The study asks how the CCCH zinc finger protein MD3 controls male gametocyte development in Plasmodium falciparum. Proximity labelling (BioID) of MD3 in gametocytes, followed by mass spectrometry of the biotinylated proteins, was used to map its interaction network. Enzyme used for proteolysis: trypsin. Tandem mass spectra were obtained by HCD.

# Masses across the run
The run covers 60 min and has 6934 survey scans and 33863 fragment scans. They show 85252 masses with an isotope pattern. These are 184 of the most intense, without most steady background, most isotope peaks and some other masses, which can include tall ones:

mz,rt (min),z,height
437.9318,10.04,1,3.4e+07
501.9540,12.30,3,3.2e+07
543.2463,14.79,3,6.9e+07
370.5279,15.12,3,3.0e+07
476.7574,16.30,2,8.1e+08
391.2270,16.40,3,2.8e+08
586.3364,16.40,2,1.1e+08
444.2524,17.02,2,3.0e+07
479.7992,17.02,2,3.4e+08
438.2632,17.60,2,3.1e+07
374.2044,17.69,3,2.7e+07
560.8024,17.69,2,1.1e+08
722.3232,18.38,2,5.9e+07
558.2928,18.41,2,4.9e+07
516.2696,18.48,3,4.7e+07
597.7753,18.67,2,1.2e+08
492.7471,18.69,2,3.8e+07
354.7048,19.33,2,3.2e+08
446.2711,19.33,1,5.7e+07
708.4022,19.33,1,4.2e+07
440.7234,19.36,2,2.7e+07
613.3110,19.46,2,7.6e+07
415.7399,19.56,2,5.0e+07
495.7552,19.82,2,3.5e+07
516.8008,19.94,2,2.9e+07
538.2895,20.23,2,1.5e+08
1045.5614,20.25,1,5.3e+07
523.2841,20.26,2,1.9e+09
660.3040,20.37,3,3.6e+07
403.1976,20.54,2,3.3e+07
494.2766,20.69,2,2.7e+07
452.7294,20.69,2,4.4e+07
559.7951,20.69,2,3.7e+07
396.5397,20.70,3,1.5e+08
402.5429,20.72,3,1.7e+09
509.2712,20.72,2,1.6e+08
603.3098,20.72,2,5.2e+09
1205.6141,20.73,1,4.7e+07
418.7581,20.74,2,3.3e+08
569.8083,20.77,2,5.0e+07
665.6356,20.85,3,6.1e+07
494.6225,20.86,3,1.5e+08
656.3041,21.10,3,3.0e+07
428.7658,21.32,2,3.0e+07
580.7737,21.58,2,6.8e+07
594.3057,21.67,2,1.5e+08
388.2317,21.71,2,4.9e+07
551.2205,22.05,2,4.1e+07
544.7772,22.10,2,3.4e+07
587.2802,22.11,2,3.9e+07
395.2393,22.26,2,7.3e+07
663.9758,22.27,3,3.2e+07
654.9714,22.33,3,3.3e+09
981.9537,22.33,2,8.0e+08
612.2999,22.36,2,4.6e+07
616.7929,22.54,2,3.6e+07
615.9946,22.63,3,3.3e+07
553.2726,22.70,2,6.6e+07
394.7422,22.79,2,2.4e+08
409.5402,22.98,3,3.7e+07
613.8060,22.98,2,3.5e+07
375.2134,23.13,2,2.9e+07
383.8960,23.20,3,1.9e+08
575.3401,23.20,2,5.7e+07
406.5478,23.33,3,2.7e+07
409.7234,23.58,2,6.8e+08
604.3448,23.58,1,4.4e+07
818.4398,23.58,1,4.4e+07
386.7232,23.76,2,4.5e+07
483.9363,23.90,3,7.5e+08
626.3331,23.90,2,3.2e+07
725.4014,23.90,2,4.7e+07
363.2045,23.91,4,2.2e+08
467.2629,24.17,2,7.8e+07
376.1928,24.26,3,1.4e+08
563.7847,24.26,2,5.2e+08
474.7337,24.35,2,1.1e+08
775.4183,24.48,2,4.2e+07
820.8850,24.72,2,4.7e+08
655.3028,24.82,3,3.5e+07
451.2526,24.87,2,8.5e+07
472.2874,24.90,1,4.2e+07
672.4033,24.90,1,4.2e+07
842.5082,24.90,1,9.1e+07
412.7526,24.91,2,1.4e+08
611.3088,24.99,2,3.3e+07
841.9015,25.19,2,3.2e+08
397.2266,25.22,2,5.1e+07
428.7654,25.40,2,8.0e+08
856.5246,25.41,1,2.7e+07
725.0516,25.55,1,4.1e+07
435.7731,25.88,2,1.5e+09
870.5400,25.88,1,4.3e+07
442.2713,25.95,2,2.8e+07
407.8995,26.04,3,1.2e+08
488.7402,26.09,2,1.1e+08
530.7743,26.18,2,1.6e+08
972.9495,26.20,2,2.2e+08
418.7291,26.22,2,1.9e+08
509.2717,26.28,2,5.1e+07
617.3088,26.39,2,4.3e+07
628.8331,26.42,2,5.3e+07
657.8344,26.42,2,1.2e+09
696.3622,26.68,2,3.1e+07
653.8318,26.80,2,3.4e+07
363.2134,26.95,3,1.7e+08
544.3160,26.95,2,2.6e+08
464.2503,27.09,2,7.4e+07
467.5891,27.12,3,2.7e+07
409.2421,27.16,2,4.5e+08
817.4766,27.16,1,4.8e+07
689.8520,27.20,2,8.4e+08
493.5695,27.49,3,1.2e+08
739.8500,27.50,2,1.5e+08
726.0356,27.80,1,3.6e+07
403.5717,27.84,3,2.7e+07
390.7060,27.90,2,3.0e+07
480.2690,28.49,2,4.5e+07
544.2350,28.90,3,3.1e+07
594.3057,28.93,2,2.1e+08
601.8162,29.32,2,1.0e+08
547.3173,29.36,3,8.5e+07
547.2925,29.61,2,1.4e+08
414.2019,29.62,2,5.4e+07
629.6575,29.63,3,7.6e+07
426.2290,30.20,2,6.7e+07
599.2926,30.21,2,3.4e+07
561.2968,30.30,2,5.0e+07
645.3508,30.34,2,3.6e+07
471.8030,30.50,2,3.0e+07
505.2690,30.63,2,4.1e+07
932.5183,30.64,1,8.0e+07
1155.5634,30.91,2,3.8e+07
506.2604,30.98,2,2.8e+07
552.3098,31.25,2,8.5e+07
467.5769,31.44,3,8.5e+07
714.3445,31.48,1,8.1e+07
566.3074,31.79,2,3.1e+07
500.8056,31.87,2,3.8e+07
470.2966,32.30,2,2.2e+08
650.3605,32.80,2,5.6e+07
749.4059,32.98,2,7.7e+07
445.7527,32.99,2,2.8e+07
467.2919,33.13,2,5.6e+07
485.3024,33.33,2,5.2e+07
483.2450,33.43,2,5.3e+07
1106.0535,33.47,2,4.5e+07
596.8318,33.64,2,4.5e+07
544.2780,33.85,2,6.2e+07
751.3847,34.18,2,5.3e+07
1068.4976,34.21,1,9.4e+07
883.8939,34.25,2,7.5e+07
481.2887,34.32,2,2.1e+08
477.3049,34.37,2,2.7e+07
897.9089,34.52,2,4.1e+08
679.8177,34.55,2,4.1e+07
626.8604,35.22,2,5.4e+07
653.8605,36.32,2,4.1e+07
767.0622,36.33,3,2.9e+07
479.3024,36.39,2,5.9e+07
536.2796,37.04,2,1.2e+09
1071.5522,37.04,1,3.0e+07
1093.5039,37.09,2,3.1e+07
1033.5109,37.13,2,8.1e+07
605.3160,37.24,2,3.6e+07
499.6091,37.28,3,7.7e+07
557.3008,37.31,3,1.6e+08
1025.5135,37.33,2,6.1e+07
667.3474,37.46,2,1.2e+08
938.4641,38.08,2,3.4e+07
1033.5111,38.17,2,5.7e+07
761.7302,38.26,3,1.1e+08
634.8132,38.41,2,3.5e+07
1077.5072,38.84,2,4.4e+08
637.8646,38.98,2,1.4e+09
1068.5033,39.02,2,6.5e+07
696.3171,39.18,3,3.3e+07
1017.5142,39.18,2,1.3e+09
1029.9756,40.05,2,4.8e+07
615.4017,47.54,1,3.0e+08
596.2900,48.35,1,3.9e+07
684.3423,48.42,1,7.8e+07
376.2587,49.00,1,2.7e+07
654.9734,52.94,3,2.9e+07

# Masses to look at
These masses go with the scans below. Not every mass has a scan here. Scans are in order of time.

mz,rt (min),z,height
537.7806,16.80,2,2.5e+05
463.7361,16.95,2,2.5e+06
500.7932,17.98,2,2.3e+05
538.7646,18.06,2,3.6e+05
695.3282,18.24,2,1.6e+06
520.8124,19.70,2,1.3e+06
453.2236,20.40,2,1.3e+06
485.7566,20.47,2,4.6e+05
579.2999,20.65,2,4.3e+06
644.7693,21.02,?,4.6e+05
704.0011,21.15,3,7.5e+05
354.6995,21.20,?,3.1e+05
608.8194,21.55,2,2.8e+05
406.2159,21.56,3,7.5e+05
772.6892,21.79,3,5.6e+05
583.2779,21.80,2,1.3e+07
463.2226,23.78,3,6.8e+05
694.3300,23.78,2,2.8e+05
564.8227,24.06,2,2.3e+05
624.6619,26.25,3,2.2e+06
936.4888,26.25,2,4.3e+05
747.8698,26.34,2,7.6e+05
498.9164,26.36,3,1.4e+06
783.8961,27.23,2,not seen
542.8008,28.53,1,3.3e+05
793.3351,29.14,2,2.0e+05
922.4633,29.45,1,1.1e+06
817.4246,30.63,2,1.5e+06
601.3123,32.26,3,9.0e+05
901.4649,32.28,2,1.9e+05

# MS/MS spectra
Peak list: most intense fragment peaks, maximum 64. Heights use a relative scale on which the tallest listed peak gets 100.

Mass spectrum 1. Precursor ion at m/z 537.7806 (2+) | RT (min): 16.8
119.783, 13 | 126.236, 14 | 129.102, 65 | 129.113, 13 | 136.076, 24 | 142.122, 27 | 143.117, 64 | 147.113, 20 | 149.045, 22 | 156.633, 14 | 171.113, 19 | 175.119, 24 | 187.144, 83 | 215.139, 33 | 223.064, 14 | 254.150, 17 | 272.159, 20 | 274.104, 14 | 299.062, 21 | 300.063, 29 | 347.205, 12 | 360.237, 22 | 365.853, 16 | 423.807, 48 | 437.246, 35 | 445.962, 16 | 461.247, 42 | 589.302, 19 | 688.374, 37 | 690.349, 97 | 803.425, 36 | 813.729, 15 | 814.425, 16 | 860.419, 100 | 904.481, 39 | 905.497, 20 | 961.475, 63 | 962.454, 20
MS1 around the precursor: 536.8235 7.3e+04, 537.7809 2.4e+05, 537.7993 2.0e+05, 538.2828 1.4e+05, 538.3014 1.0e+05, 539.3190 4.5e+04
Annotation: 175.119 is y1 | 347.205 is y3 | 461.247 is y4 | 688.374 is y6 | 860.419 is y8 | 961.475 is y9 | 215.139 is b2 | 272.159 is b3 | 254.150 is b3-H2O | 187.144 is a2 | 274.104 is internal TGD | 129.113 is R immonium
Possible peptides:
* ITGDNINTAR [99%]

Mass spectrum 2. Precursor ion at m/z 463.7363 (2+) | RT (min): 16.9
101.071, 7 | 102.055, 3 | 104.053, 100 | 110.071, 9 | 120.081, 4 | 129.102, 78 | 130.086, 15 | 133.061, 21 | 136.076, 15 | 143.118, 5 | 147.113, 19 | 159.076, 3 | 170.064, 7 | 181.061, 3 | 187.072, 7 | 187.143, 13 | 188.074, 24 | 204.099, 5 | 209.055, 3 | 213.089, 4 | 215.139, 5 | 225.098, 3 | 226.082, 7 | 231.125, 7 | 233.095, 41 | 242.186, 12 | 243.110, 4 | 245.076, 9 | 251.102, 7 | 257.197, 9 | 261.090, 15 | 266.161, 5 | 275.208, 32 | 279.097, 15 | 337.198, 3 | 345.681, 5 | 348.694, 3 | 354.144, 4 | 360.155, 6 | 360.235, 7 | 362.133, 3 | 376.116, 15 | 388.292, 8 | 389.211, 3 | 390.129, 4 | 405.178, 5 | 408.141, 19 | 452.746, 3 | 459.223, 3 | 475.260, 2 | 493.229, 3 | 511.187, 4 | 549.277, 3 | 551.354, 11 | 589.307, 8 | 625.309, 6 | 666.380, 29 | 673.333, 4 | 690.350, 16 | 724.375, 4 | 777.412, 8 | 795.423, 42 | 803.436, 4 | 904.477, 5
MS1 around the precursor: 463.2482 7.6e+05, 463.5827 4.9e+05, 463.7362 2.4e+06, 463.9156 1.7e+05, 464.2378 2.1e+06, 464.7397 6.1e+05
Annotation: 147.113 is y1 | 275.208 is y2 | 388.292 is y3 | 551.354 is y4 | 666.380 is y5 | 795.423 is y6 | 261.090 is b2 | 376.116 is b3 | 129.102 is y1-H2O | 130.086 is y1-NH3 | 257.197 is y2-H2O | 777.412 is y6-H2O | 389.211 is y6-H2O++ | 233.095 is a2 | 242.186 is internal IK | 245.076 is internal ED | 251.102 is internal DY-CO | 279.097 is internal DY | 390.129 is internal EDY-H2O | 408.141 is internal EDY | 102.055 is E immonium | 104.053 is M immonium | 136.076 is Y immonium
Possible peptides:
* MEDYIKK [99%]

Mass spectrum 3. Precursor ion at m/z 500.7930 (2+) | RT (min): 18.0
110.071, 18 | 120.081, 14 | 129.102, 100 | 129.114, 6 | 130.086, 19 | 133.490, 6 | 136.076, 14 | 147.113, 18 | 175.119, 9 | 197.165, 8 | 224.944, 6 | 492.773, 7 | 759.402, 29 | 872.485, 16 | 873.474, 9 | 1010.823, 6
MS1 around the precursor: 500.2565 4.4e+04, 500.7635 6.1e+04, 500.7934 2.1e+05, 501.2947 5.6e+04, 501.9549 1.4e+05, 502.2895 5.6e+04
Annotation: none
Possible peptides: not identified

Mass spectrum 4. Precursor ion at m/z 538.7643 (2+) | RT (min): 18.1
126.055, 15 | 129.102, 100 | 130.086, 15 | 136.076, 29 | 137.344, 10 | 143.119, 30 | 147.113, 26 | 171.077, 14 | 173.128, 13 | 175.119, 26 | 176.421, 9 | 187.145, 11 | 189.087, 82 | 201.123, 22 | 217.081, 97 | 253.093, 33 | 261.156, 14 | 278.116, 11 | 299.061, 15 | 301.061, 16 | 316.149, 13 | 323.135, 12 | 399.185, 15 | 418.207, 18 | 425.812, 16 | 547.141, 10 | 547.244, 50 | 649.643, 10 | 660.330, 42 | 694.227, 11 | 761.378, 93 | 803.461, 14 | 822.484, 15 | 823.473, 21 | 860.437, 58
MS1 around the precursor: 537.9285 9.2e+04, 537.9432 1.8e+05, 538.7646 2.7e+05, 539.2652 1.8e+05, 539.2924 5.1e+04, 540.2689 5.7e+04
Annotation: 175.119 is y1 | 418.207 is y3 | 547.244 is y4 | 660.330 is y5 | 761.378 is y6 | 860.437 is y7 | 217.081 is b2 | 316.149 is b3 | 399.185 is b4-H2O | 189.087 is a2 | 173.128 is internal VT-CO | 201.123 is internal VT
Possible peptides:
* SEVTIEENR [99%]

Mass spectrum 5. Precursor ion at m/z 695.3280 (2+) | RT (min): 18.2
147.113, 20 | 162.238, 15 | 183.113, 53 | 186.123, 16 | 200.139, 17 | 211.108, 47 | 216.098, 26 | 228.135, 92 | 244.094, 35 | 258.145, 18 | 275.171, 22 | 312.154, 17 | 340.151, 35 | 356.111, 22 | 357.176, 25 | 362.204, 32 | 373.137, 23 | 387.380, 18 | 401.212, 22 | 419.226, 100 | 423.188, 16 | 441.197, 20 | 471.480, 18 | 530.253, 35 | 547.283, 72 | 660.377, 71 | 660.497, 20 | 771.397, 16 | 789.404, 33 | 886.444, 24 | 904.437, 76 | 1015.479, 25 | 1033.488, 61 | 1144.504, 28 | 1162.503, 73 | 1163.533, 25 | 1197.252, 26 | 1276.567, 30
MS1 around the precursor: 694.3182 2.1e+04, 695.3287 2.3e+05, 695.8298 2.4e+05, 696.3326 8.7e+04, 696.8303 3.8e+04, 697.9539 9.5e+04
Annotation: 147.113 is y1 | 275.171 is y2 | 362.204 is y3 | 419.226 is y4 | 547.283 is y5 | 660.377 is y6 | 789.404 is y7 | 904.437 is y8 | 1033.488 is y9 | 1162.503 is y10 | 1276.567 is y11 | 228.135 is b2 | 357.176 is b3 | 258.145 is y2-NH3 | 401.212 is y4-H2O | 530.253 is y5-NH3 | 771.397 is y7-H2O | 1015.479 is y9-H2O | 1144.504 is y10-H2O | 211.108 is b2-NH3 | 340.151 is b3-NH3 | 200.139 is a2 | 216.098 is internal SQ | 244.094 is internal NE | 373.137 is internal NEE
Possible peptides:
* LNEEDELQGSQK [99%]

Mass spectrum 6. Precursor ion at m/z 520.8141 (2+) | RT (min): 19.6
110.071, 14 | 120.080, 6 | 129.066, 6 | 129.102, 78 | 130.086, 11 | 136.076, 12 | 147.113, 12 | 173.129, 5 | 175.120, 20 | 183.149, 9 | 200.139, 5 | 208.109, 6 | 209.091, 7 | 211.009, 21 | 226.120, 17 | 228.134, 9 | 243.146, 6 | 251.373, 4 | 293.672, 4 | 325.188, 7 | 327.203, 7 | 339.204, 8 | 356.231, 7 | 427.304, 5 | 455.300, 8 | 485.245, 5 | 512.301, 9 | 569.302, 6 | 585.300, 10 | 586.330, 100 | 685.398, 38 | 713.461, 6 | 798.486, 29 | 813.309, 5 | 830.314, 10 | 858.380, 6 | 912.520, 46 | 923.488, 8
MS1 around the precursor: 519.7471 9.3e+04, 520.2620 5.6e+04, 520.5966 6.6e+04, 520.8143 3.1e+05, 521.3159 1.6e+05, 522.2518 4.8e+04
Annotation: 175.120 is y1 | 586.330 is y5 | 293.672 is y5++ | 685.398 is y6 | 798.486 is y7 | 912.520 is y8 | 243.146 is b2 | 356.231 is b3 | 455.300 is b4 | 569.302 is y5-NH3 | 226.120 is b2-NH3 | 339.204 is b3-NH3 | 427.304 is a4 | 512.301 is p-NH3++ | 200.139 is internal NI-CO | 228.134 is internal NI | 325.188 is internal VPQ | 327.203 is internal NIV
Possible peptides:
* KNIVPQVSR [99%]

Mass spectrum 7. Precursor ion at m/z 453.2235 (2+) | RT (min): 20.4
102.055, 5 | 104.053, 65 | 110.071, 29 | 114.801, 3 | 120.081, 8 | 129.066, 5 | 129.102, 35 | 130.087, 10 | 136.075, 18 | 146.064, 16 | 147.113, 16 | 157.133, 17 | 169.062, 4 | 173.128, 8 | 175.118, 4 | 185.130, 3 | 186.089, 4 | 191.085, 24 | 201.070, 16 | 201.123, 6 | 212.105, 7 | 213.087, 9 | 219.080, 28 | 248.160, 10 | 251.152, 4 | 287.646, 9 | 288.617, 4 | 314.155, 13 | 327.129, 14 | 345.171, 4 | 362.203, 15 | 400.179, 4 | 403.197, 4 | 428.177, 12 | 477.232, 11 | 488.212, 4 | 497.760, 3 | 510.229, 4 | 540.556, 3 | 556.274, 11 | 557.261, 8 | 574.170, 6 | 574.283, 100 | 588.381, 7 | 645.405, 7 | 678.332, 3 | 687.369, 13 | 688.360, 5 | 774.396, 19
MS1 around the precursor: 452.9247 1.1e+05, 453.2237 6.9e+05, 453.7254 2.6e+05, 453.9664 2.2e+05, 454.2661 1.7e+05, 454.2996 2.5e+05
Annotation: 147.113 is y1 | 248.160 is y2 | 362.203 is y3 | 477.232 is y4 | 574.283 is y5 | 287.646 is y5++ | 687.369 is y6 | 774.396 is y7 | 219.080 is b2 | 129.102 is y1-H2O | 130.087 is y1-NH3 | 345.171 is y3-NH3 | 556.274 is y5-H2O | 557.261 is y5-NH3 | 201.070 is b2-H2O | 314.155 is b3-H2O | 191.085 is a2 | 173.128 is internal SL-CO | 201.123 is internal SL | 213.087 is internal PD | 327.129 is internal PDN | 428.177 is internal PDNT | 104.053 is M immonium
Possible peptides:
* MSLPDNTK [99%]

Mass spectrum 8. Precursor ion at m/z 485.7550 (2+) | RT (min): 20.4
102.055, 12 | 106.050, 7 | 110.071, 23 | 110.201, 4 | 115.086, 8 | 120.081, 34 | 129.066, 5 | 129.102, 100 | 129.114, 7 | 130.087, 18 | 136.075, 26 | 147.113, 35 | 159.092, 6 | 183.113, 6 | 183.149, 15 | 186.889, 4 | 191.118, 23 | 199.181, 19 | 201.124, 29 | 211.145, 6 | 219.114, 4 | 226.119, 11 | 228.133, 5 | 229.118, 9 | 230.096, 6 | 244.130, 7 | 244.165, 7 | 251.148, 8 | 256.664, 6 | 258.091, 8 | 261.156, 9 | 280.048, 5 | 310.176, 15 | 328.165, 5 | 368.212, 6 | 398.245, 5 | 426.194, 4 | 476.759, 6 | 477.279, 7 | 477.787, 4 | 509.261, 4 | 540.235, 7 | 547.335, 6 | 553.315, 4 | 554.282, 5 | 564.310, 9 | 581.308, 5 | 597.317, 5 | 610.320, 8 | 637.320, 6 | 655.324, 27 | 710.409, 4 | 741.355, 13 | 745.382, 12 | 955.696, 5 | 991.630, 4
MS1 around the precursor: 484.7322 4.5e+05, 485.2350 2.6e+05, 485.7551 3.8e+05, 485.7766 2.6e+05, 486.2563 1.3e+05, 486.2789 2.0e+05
Annotation: none
Possible peptides: no reliable match

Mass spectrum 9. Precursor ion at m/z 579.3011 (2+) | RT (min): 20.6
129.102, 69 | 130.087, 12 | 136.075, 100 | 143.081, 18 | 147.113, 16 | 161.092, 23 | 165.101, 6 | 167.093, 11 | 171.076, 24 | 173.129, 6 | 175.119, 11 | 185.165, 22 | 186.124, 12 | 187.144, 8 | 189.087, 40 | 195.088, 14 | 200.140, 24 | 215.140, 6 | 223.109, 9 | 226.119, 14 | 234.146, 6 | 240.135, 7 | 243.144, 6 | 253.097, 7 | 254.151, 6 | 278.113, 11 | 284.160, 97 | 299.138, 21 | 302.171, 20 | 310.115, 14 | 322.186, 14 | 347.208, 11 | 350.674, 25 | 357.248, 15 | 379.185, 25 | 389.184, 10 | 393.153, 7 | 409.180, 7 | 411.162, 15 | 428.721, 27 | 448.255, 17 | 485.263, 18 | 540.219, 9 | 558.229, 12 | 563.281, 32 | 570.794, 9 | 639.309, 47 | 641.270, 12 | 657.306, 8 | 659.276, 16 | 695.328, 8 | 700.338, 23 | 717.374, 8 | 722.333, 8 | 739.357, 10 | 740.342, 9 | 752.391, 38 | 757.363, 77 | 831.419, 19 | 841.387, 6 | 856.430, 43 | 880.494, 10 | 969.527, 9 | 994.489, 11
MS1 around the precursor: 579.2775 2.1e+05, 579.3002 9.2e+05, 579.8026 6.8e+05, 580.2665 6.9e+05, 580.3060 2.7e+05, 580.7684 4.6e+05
Annotation: 175.119 is y1 | 322.186 is y2 | 639.309 is y5 | 752.391 is y6 | 880.494 is y7 | 278.113 is b2 | 389.184 is b3-NH3 | 570.794 is p-NH3++ | 136.075 is Y immonium
Possible peptides:
* YNKITSEFR [80%]
* something unlisted [20%]
Likely interfering peptide: YYNGESSPLK, 2+, precursor 579.28. Ions: 147.113 is y1 | 357.248 is y3 | 717.374 is y7 | 831.419 is y8 | 994.489 is y9

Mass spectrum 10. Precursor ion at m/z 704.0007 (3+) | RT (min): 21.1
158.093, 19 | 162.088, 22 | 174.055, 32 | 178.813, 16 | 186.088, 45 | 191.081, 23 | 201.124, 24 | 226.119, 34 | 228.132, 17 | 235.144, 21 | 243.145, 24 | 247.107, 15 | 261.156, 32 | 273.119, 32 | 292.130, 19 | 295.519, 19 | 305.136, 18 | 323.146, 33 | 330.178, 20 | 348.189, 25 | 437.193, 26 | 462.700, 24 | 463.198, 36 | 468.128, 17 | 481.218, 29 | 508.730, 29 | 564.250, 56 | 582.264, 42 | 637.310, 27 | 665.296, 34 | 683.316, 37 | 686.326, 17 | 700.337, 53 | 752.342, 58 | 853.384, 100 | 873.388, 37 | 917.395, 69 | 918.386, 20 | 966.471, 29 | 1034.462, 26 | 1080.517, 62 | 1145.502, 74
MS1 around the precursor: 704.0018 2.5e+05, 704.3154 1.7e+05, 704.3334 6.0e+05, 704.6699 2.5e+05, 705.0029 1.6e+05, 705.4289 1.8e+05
Annotation: 261.156 is y2 | 348.189 is y3 | 637.310 is y6 | 752.342 is y7 | 853.384 is y8 | 966.471 is y9 | 1080.517 is y10 | 243.145 is b2 | 330.178 is b3 | 917.395 is b9 | 226.119 is b2-NH3 | 564.250 is b11-NH3++ | 873.388 is b17-NH3++ | 228.132 is internal NI
Possible peptides:
* NKSSVDDGNINLTDTSTSNK [99%]

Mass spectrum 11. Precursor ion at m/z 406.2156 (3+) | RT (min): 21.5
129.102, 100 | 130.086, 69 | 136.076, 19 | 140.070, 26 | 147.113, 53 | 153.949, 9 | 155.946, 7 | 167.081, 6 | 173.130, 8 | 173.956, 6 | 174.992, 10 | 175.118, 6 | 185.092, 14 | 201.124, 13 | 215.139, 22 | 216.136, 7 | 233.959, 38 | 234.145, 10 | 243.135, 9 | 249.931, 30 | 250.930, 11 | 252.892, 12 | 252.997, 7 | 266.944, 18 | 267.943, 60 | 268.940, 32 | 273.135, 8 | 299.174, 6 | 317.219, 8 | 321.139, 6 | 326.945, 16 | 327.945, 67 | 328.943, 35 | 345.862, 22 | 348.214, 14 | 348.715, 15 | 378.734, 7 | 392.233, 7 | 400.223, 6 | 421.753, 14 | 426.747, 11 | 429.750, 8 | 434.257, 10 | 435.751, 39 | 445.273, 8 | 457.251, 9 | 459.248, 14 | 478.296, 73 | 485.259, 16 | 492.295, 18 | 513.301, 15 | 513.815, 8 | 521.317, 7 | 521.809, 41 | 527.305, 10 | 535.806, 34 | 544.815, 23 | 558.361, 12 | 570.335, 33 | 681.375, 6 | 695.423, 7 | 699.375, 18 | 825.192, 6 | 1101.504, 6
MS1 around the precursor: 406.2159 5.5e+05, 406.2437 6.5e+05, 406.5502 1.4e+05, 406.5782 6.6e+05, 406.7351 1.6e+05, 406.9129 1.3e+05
Annotation: 147.113 is y1 | 317.219 is y3 | 445.273 is y4 | 558.361 is y5 | 695.423 is y6 | 348.214 is y6++ | 429.750 is y7++ | 129.102 is y1-H2O | 130.086 is y1-NH3 | 485.259 is y8-H2O++ | 321.139 is b5-H2O++ | 136.076 is Y immonium
Possible peptides:
* QTEYHLQGIK [99%]

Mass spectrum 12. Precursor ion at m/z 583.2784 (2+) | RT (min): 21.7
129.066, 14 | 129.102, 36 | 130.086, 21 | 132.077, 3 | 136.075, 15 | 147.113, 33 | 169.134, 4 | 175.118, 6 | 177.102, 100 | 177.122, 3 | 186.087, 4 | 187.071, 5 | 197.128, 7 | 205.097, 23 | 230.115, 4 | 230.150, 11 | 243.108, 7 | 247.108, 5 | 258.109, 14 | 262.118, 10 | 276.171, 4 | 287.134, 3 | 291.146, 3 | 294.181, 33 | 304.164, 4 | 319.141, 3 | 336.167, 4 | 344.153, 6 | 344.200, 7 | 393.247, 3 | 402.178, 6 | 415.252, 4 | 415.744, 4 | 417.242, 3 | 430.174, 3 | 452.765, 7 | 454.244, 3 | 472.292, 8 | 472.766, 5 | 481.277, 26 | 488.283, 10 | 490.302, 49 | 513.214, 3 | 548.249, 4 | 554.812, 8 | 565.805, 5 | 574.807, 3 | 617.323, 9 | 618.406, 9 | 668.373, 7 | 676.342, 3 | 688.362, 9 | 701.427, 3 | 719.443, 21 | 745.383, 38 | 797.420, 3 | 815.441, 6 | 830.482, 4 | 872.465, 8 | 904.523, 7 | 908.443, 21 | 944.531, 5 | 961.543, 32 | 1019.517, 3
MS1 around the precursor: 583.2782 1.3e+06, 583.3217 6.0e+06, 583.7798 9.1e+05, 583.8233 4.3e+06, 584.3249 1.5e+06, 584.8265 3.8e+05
Annotation: 175.118 is y1 | 304.164 is y2 | 745.383 is y6 | 908.443 is y7 | 258.109 is b2 | 287.134 is y2-NH3 | 230.115 is a2 | 136.075 is Y immonium
Possible peptides:
* EQYEALQER [30%]
* something unlisted [70%]
Likely interfering peptide: GFGGQTKPVFK, 2+, precursor 583.32. Ions: 147.113 is y1 | 205.097 is b2 | 262.118 is b3 | 294.181 is y2 | 319.141 is b4 | 393.247 is y3 | 490.302 is y4 | 548.249 is b6 | 676.342 is b7 | 719.443 is y6 | 872.465 is b9 | 904.523 is y8 | 961.543 is y9

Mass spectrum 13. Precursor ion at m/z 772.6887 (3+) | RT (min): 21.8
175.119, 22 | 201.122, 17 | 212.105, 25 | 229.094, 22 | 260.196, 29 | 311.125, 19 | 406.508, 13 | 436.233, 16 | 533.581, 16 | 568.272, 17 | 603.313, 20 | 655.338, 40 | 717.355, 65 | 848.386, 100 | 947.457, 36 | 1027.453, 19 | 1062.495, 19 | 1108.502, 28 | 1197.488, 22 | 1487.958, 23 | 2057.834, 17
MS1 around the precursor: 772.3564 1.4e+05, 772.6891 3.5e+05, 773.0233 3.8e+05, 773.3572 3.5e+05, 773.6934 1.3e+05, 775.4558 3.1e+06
Annotation: 260.196 is y2 | 603.313 is y5 | 717.355 is y6 | 848.386 is y7 | 947.457 is y8 | 1062.495 is y9 | 655.338 is b6 | 229.094 is internal NN | 568.272 is internal PNINE
Possible peptides:
* SDKPNINEQNNDVMNNNDLK [90%]

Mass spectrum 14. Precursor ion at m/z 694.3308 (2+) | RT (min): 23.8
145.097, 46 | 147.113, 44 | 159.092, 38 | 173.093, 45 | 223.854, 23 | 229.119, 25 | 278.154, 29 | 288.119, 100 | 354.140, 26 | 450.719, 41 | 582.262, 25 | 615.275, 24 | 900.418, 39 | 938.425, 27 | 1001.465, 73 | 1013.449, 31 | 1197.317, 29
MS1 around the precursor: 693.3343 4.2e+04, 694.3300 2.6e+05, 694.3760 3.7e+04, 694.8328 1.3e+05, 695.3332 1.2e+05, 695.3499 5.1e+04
Annotation: 147.113 is y1 | 278.154 is y2 | 900.418 is y7 | 450.719 is y7++ | 1001.465 is y8 | 173.093 is b2 | 288.119 is b3 | 145.097 is a2 | 229.119 is internal DL | 354.140 is internal THD
Possible peptides:
* TADVTHDLQEMK [99%]

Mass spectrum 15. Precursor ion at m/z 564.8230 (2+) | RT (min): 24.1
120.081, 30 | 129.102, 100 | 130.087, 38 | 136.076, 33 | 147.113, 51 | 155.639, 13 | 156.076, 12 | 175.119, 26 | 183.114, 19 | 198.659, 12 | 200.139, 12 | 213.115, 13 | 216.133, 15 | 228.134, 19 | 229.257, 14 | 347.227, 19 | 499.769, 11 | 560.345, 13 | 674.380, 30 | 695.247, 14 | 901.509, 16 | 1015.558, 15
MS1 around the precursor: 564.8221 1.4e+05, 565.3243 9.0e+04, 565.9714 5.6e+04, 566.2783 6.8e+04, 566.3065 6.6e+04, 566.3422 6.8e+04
Annotation: 147.113 is y1 | 347.227 is y3 | 560.345 is y5 | 674.380 is y6 | 901.509 is y8 | 1015.558 is y9 | 228.134 is b2 | 129.102 is y1-H2O | 130.087 is y1-NH3 | 499.769 is y9-NH3++ | 200.139 is a2
Possible peptides:
* INNLNNVSIK [99%]

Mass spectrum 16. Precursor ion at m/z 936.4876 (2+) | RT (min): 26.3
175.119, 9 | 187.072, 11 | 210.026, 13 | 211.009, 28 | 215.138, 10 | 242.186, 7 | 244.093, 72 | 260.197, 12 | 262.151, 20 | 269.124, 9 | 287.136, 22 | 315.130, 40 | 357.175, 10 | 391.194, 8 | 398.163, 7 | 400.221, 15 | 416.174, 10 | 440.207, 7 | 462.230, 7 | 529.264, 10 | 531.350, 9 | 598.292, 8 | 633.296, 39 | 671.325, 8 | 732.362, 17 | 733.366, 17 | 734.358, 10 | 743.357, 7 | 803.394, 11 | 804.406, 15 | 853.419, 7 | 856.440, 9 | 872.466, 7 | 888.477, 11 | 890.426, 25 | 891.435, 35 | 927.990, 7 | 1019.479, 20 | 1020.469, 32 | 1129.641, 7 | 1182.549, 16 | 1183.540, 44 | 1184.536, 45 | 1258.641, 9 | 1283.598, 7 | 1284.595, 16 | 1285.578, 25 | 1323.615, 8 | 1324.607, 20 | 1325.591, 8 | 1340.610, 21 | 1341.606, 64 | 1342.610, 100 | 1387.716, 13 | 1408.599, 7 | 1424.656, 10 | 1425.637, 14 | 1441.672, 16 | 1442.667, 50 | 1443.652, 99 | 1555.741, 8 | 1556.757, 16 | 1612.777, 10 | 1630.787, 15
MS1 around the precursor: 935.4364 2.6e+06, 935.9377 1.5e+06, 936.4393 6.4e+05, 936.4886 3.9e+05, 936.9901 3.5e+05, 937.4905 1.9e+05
Annotation: 260.197 is y2 | 531.350 is y5 | 888.477 is y8 | 1387.716 is y12 | 1630.787 is y14 | 242.186 is b2 | 743.357 is b6 | 856.440 is b7 | 671.325 is b11++ | 1612.777 is b14 | 1323.615 is b11-H2O | 1324.607 is b11-NH3
Possible peptides:
* KIDQEELQNNESALIK [99%]

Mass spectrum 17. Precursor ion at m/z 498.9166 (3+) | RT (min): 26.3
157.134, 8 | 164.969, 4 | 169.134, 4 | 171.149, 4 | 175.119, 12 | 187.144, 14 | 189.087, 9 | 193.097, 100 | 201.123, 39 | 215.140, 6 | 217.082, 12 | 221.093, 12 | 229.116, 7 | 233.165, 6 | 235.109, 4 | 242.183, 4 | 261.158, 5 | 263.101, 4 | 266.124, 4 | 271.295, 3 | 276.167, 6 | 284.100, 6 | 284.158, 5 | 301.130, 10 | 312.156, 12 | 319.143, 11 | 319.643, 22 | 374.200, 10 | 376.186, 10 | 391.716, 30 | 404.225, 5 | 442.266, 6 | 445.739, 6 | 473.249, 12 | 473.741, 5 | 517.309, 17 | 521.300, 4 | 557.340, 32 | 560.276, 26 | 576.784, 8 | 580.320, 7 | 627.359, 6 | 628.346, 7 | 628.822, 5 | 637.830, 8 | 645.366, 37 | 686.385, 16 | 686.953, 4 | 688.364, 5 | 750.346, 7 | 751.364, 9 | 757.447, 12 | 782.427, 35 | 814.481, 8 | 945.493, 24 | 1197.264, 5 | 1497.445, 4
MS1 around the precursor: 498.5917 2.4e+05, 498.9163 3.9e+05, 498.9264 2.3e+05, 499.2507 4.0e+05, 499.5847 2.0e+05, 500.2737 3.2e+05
Annotation: 175.119 is y1 | 276.167 is y2 | 404.225 is y3 | 517.309 is y4 | 645.366 is y5 | 782.427 is y6 | 391.716 is y6++ | 945.493 is y7 | 473.249 is y7++ | 580.320 is y9++ | 637.830 is y10++ | 221.093 is b2 | 627.359 is y5-H2O | 628.346 is y5-NH3 | 628.822 is y10-H2O++ | 193.097 is a2 | 187.144 is internal TI-CO | 189.087 is internal DT-CO | 215.140 is internal TI | 217.082 is internal DT | 266.124 is internal HQ | 301.130 is internal YH
Possible peptides:
* GYDTIYHQLQTR [95%]

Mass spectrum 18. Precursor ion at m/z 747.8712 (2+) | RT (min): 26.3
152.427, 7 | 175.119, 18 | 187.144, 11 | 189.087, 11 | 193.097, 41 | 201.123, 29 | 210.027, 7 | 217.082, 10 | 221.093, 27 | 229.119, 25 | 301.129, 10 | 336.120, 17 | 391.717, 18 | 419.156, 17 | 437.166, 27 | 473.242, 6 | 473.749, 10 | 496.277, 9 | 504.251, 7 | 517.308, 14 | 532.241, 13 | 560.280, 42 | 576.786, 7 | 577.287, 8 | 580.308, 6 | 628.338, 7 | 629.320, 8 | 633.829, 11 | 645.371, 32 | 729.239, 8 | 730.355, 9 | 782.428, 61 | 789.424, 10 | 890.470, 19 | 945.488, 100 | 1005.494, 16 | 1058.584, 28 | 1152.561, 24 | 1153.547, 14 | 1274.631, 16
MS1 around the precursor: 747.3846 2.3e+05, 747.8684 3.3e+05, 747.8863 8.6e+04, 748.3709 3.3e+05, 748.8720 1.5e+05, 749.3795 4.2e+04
Same neutral mass as scan 17, in a different charge state and at about the same time. The peaks in common include scan 17's y1, y4, y5, y6, y6++, y7, y7++ and y9++.
Annotation: 175.119 is y1 | 517.308 is y4 | 645.371 is y5 | 782.428 is y6 | 391.717 is y6++ | 945.488 is y7 | 473.242 is y7++ | 1058.584 is y8 | 580.308 is y9++ | 1274.631 is y10 | 221.093 is b2 | 336.120 is b3 | 437.166 is b4 | 628.338 is y5-NH3 | 629.320 is y10-NH3++ | 419.156 is b4-H2O | 532.241 is b5-H2O | 193.097 is a2 | 189.087 is internal DT-CO | 217.082 is internal DT | 301.129 is internal YH
Possible peptides:
* GYDTIYHQLQTR [99%]
Likely interfering peptide: DIIFDTTKPSNSR, 2+, precursor 747.38. Ions: 229.119 is b2 | 560.280 is y5 | 789.424 is y7 | 890.470 is y8 | 1005.494 is y9 | 1152.561 is y10

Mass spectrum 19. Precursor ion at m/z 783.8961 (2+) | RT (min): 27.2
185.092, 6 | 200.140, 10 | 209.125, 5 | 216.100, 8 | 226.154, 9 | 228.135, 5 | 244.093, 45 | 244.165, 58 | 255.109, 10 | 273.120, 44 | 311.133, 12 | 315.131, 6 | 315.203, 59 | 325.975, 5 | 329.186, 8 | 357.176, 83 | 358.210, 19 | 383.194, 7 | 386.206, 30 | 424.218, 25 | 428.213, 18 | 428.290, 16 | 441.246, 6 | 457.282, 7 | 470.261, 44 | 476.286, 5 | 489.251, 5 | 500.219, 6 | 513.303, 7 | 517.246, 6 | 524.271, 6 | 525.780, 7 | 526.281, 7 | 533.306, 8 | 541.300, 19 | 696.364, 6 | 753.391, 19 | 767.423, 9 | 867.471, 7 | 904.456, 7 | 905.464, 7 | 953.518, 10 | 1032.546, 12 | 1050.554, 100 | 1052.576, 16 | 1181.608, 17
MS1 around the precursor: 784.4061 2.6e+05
Annotation: 476.286 is y4 | 533.306 is y5 | 696.364 is y6 | 753.391 is y7 | 953.518 is y9 | 1050.554 is y10 | 525.780 is y10++ | 1181.608 is y11 | 273.120 is b3 | 386.206 is b4 | 517.246 is b5 | 1032.546 is y10-H2O | 255.109 is b3-H2O | 500.219 is b5-NH3 | 358.210 is a4 | 489.251 is a5 | 329.186 is internal TNL | 526.281 is y10++ 13C
Possible peptides:
* GTNLMPSIGYGSNKK [90%]

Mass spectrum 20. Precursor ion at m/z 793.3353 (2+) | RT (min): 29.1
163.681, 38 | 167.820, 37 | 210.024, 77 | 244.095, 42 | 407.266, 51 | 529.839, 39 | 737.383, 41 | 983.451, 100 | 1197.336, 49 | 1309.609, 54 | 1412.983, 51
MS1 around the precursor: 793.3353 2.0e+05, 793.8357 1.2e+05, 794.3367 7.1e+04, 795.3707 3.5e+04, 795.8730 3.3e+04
Annotation: 407.266 is y3 | 737.383 is y6 | 983.451 is y8 | 244.095 is b2
Possible peptides:
* ENNNMDMSNEFIK [90%]

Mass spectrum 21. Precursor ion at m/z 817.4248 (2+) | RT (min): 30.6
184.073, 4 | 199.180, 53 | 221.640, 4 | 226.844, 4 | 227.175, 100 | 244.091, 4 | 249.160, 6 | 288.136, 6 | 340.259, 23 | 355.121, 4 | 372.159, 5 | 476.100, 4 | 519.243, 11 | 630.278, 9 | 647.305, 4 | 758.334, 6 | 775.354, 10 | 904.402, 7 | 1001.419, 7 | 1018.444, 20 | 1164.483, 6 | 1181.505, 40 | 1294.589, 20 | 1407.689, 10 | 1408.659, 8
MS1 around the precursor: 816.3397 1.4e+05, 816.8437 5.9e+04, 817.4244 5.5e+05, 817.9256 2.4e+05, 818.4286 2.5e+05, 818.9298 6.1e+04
Annotation: 519.243 is y4 | 647.305 is y5 | 775.354 is y6 | 904.402 is y7 | 1018.444 is y8 | 1181.505 is y9 | 1294.589 is y10 | 227.175 is b2 | 340.259 is b3 | 630.278 is y5-NH3 | 758.334 is y6-NH3 | 1001.419 is y8-NH3 | 1164.483 is y9-NH3 | 199.180 is a2 | 244.091 is internal NE
Possible peptides:
* ILILYNEQQNEEK [99%]

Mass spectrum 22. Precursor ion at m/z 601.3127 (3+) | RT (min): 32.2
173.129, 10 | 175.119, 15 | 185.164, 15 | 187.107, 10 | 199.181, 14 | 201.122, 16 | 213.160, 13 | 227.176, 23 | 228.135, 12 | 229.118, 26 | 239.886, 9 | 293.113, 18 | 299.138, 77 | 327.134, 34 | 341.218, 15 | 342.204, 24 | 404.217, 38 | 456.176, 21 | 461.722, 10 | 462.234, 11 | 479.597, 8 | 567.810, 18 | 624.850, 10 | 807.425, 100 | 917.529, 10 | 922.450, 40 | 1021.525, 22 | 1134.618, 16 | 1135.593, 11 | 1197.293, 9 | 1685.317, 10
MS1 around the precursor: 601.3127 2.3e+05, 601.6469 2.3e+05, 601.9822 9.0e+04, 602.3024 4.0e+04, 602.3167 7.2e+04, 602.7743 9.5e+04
Annotation: 175.119 is y1 | 807.425 is y7 | 404.217 is y7++ | 922.450 is y8 | 461.722 is y8++ | 1021.525 is y9 | 1134.618 is y10 | 567.810 is y10++ | 327.134 is b2 | 456.176 is b3 | 299.138 is a2 | 185.164 is internal VI-CO | 199.181 is internal IL-CO | 201.122 is internal EV-CO | 213.160 is internal VI | 227.176 is internal IL | 229.118 is internal EV | 293.113 is internal YE | 342.204 is internal EVI
Possible peptides:
* YYEVILVDPNHNAVR [99%]

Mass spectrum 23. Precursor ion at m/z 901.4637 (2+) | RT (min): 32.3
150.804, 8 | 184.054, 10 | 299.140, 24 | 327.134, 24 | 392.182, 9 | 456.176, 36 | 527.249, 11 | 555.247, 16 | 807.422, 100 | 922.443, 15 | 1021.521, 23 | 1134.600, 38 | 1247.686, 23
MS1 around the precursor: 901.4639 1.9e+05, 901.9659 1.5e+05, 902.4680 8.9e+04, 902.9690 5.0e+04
Same neutral mass as scan 22, in a different charge state and at about the same time. The peaks in common include scan 22's b2, b3, y7, y8, y9 and y10.
Annotation: 807.422 is y7 | 922.443 is y8 | 1021.521 is y9 | 1134.600 is y10 | 1247.686 is y11 | 327.134 is b2 | 456.176 is b3 | 555.247 is b4 | 299.140 is a2 | 527.249 is a4 | 392.182 is internal YEV
Possible peptides:
* YYEVILVDPNHNAVR [99%]

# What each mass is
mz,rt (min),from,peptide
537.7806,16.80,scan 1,ITGDNINTAR
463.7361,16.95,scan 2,MEDYIKK
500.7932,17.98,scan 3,unassigned
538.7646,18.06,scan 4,SEVTIEENR
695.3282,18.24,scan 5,LNEEDELQGSQK
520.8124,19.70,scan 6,KNIVPQVSR
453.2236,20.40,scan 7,MSLPDNTK
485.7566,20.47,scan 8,unassigned
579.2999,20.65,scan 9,YNKITSEFR (uncertain)
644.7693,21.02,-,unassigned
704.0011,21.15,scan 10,NKSSVDDGNINLTDTSTSNK
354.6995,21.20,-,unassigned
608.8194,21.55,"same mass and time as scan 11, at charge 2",QTEYHLQGIK
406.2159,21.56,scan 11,QTEYHLQGIK
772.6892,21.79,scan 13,SDKPNINEQNNDVMNNNDLK
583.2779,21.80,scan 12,EQYEALQER (only a guess)
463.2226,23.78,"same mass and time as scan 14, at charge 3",TADVTHDLQEMK
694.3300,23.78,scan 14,TADVTHDLQEMK
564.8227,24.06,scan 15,INNLNNVSIK
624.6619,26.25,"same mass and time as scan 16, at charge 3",KIDQEELQNNESALIK
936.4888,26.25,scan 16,KIDQEELQNNESALIK
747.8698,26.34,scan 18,GYDTIYHQLQTR
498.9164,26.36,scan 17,GYDTIYHQLQTR
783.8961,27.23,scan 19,GTNLMPSIGYGSNKK
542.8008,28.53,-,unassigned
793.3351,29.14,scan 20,ENNNMDMSNEFIK
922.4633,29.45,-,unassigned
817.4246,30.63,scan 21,ILILYNEQQNEEK
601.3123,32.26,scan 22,YYEVILVDPNHNAVR
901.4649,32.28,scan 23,YYEVILVDPNHNAVR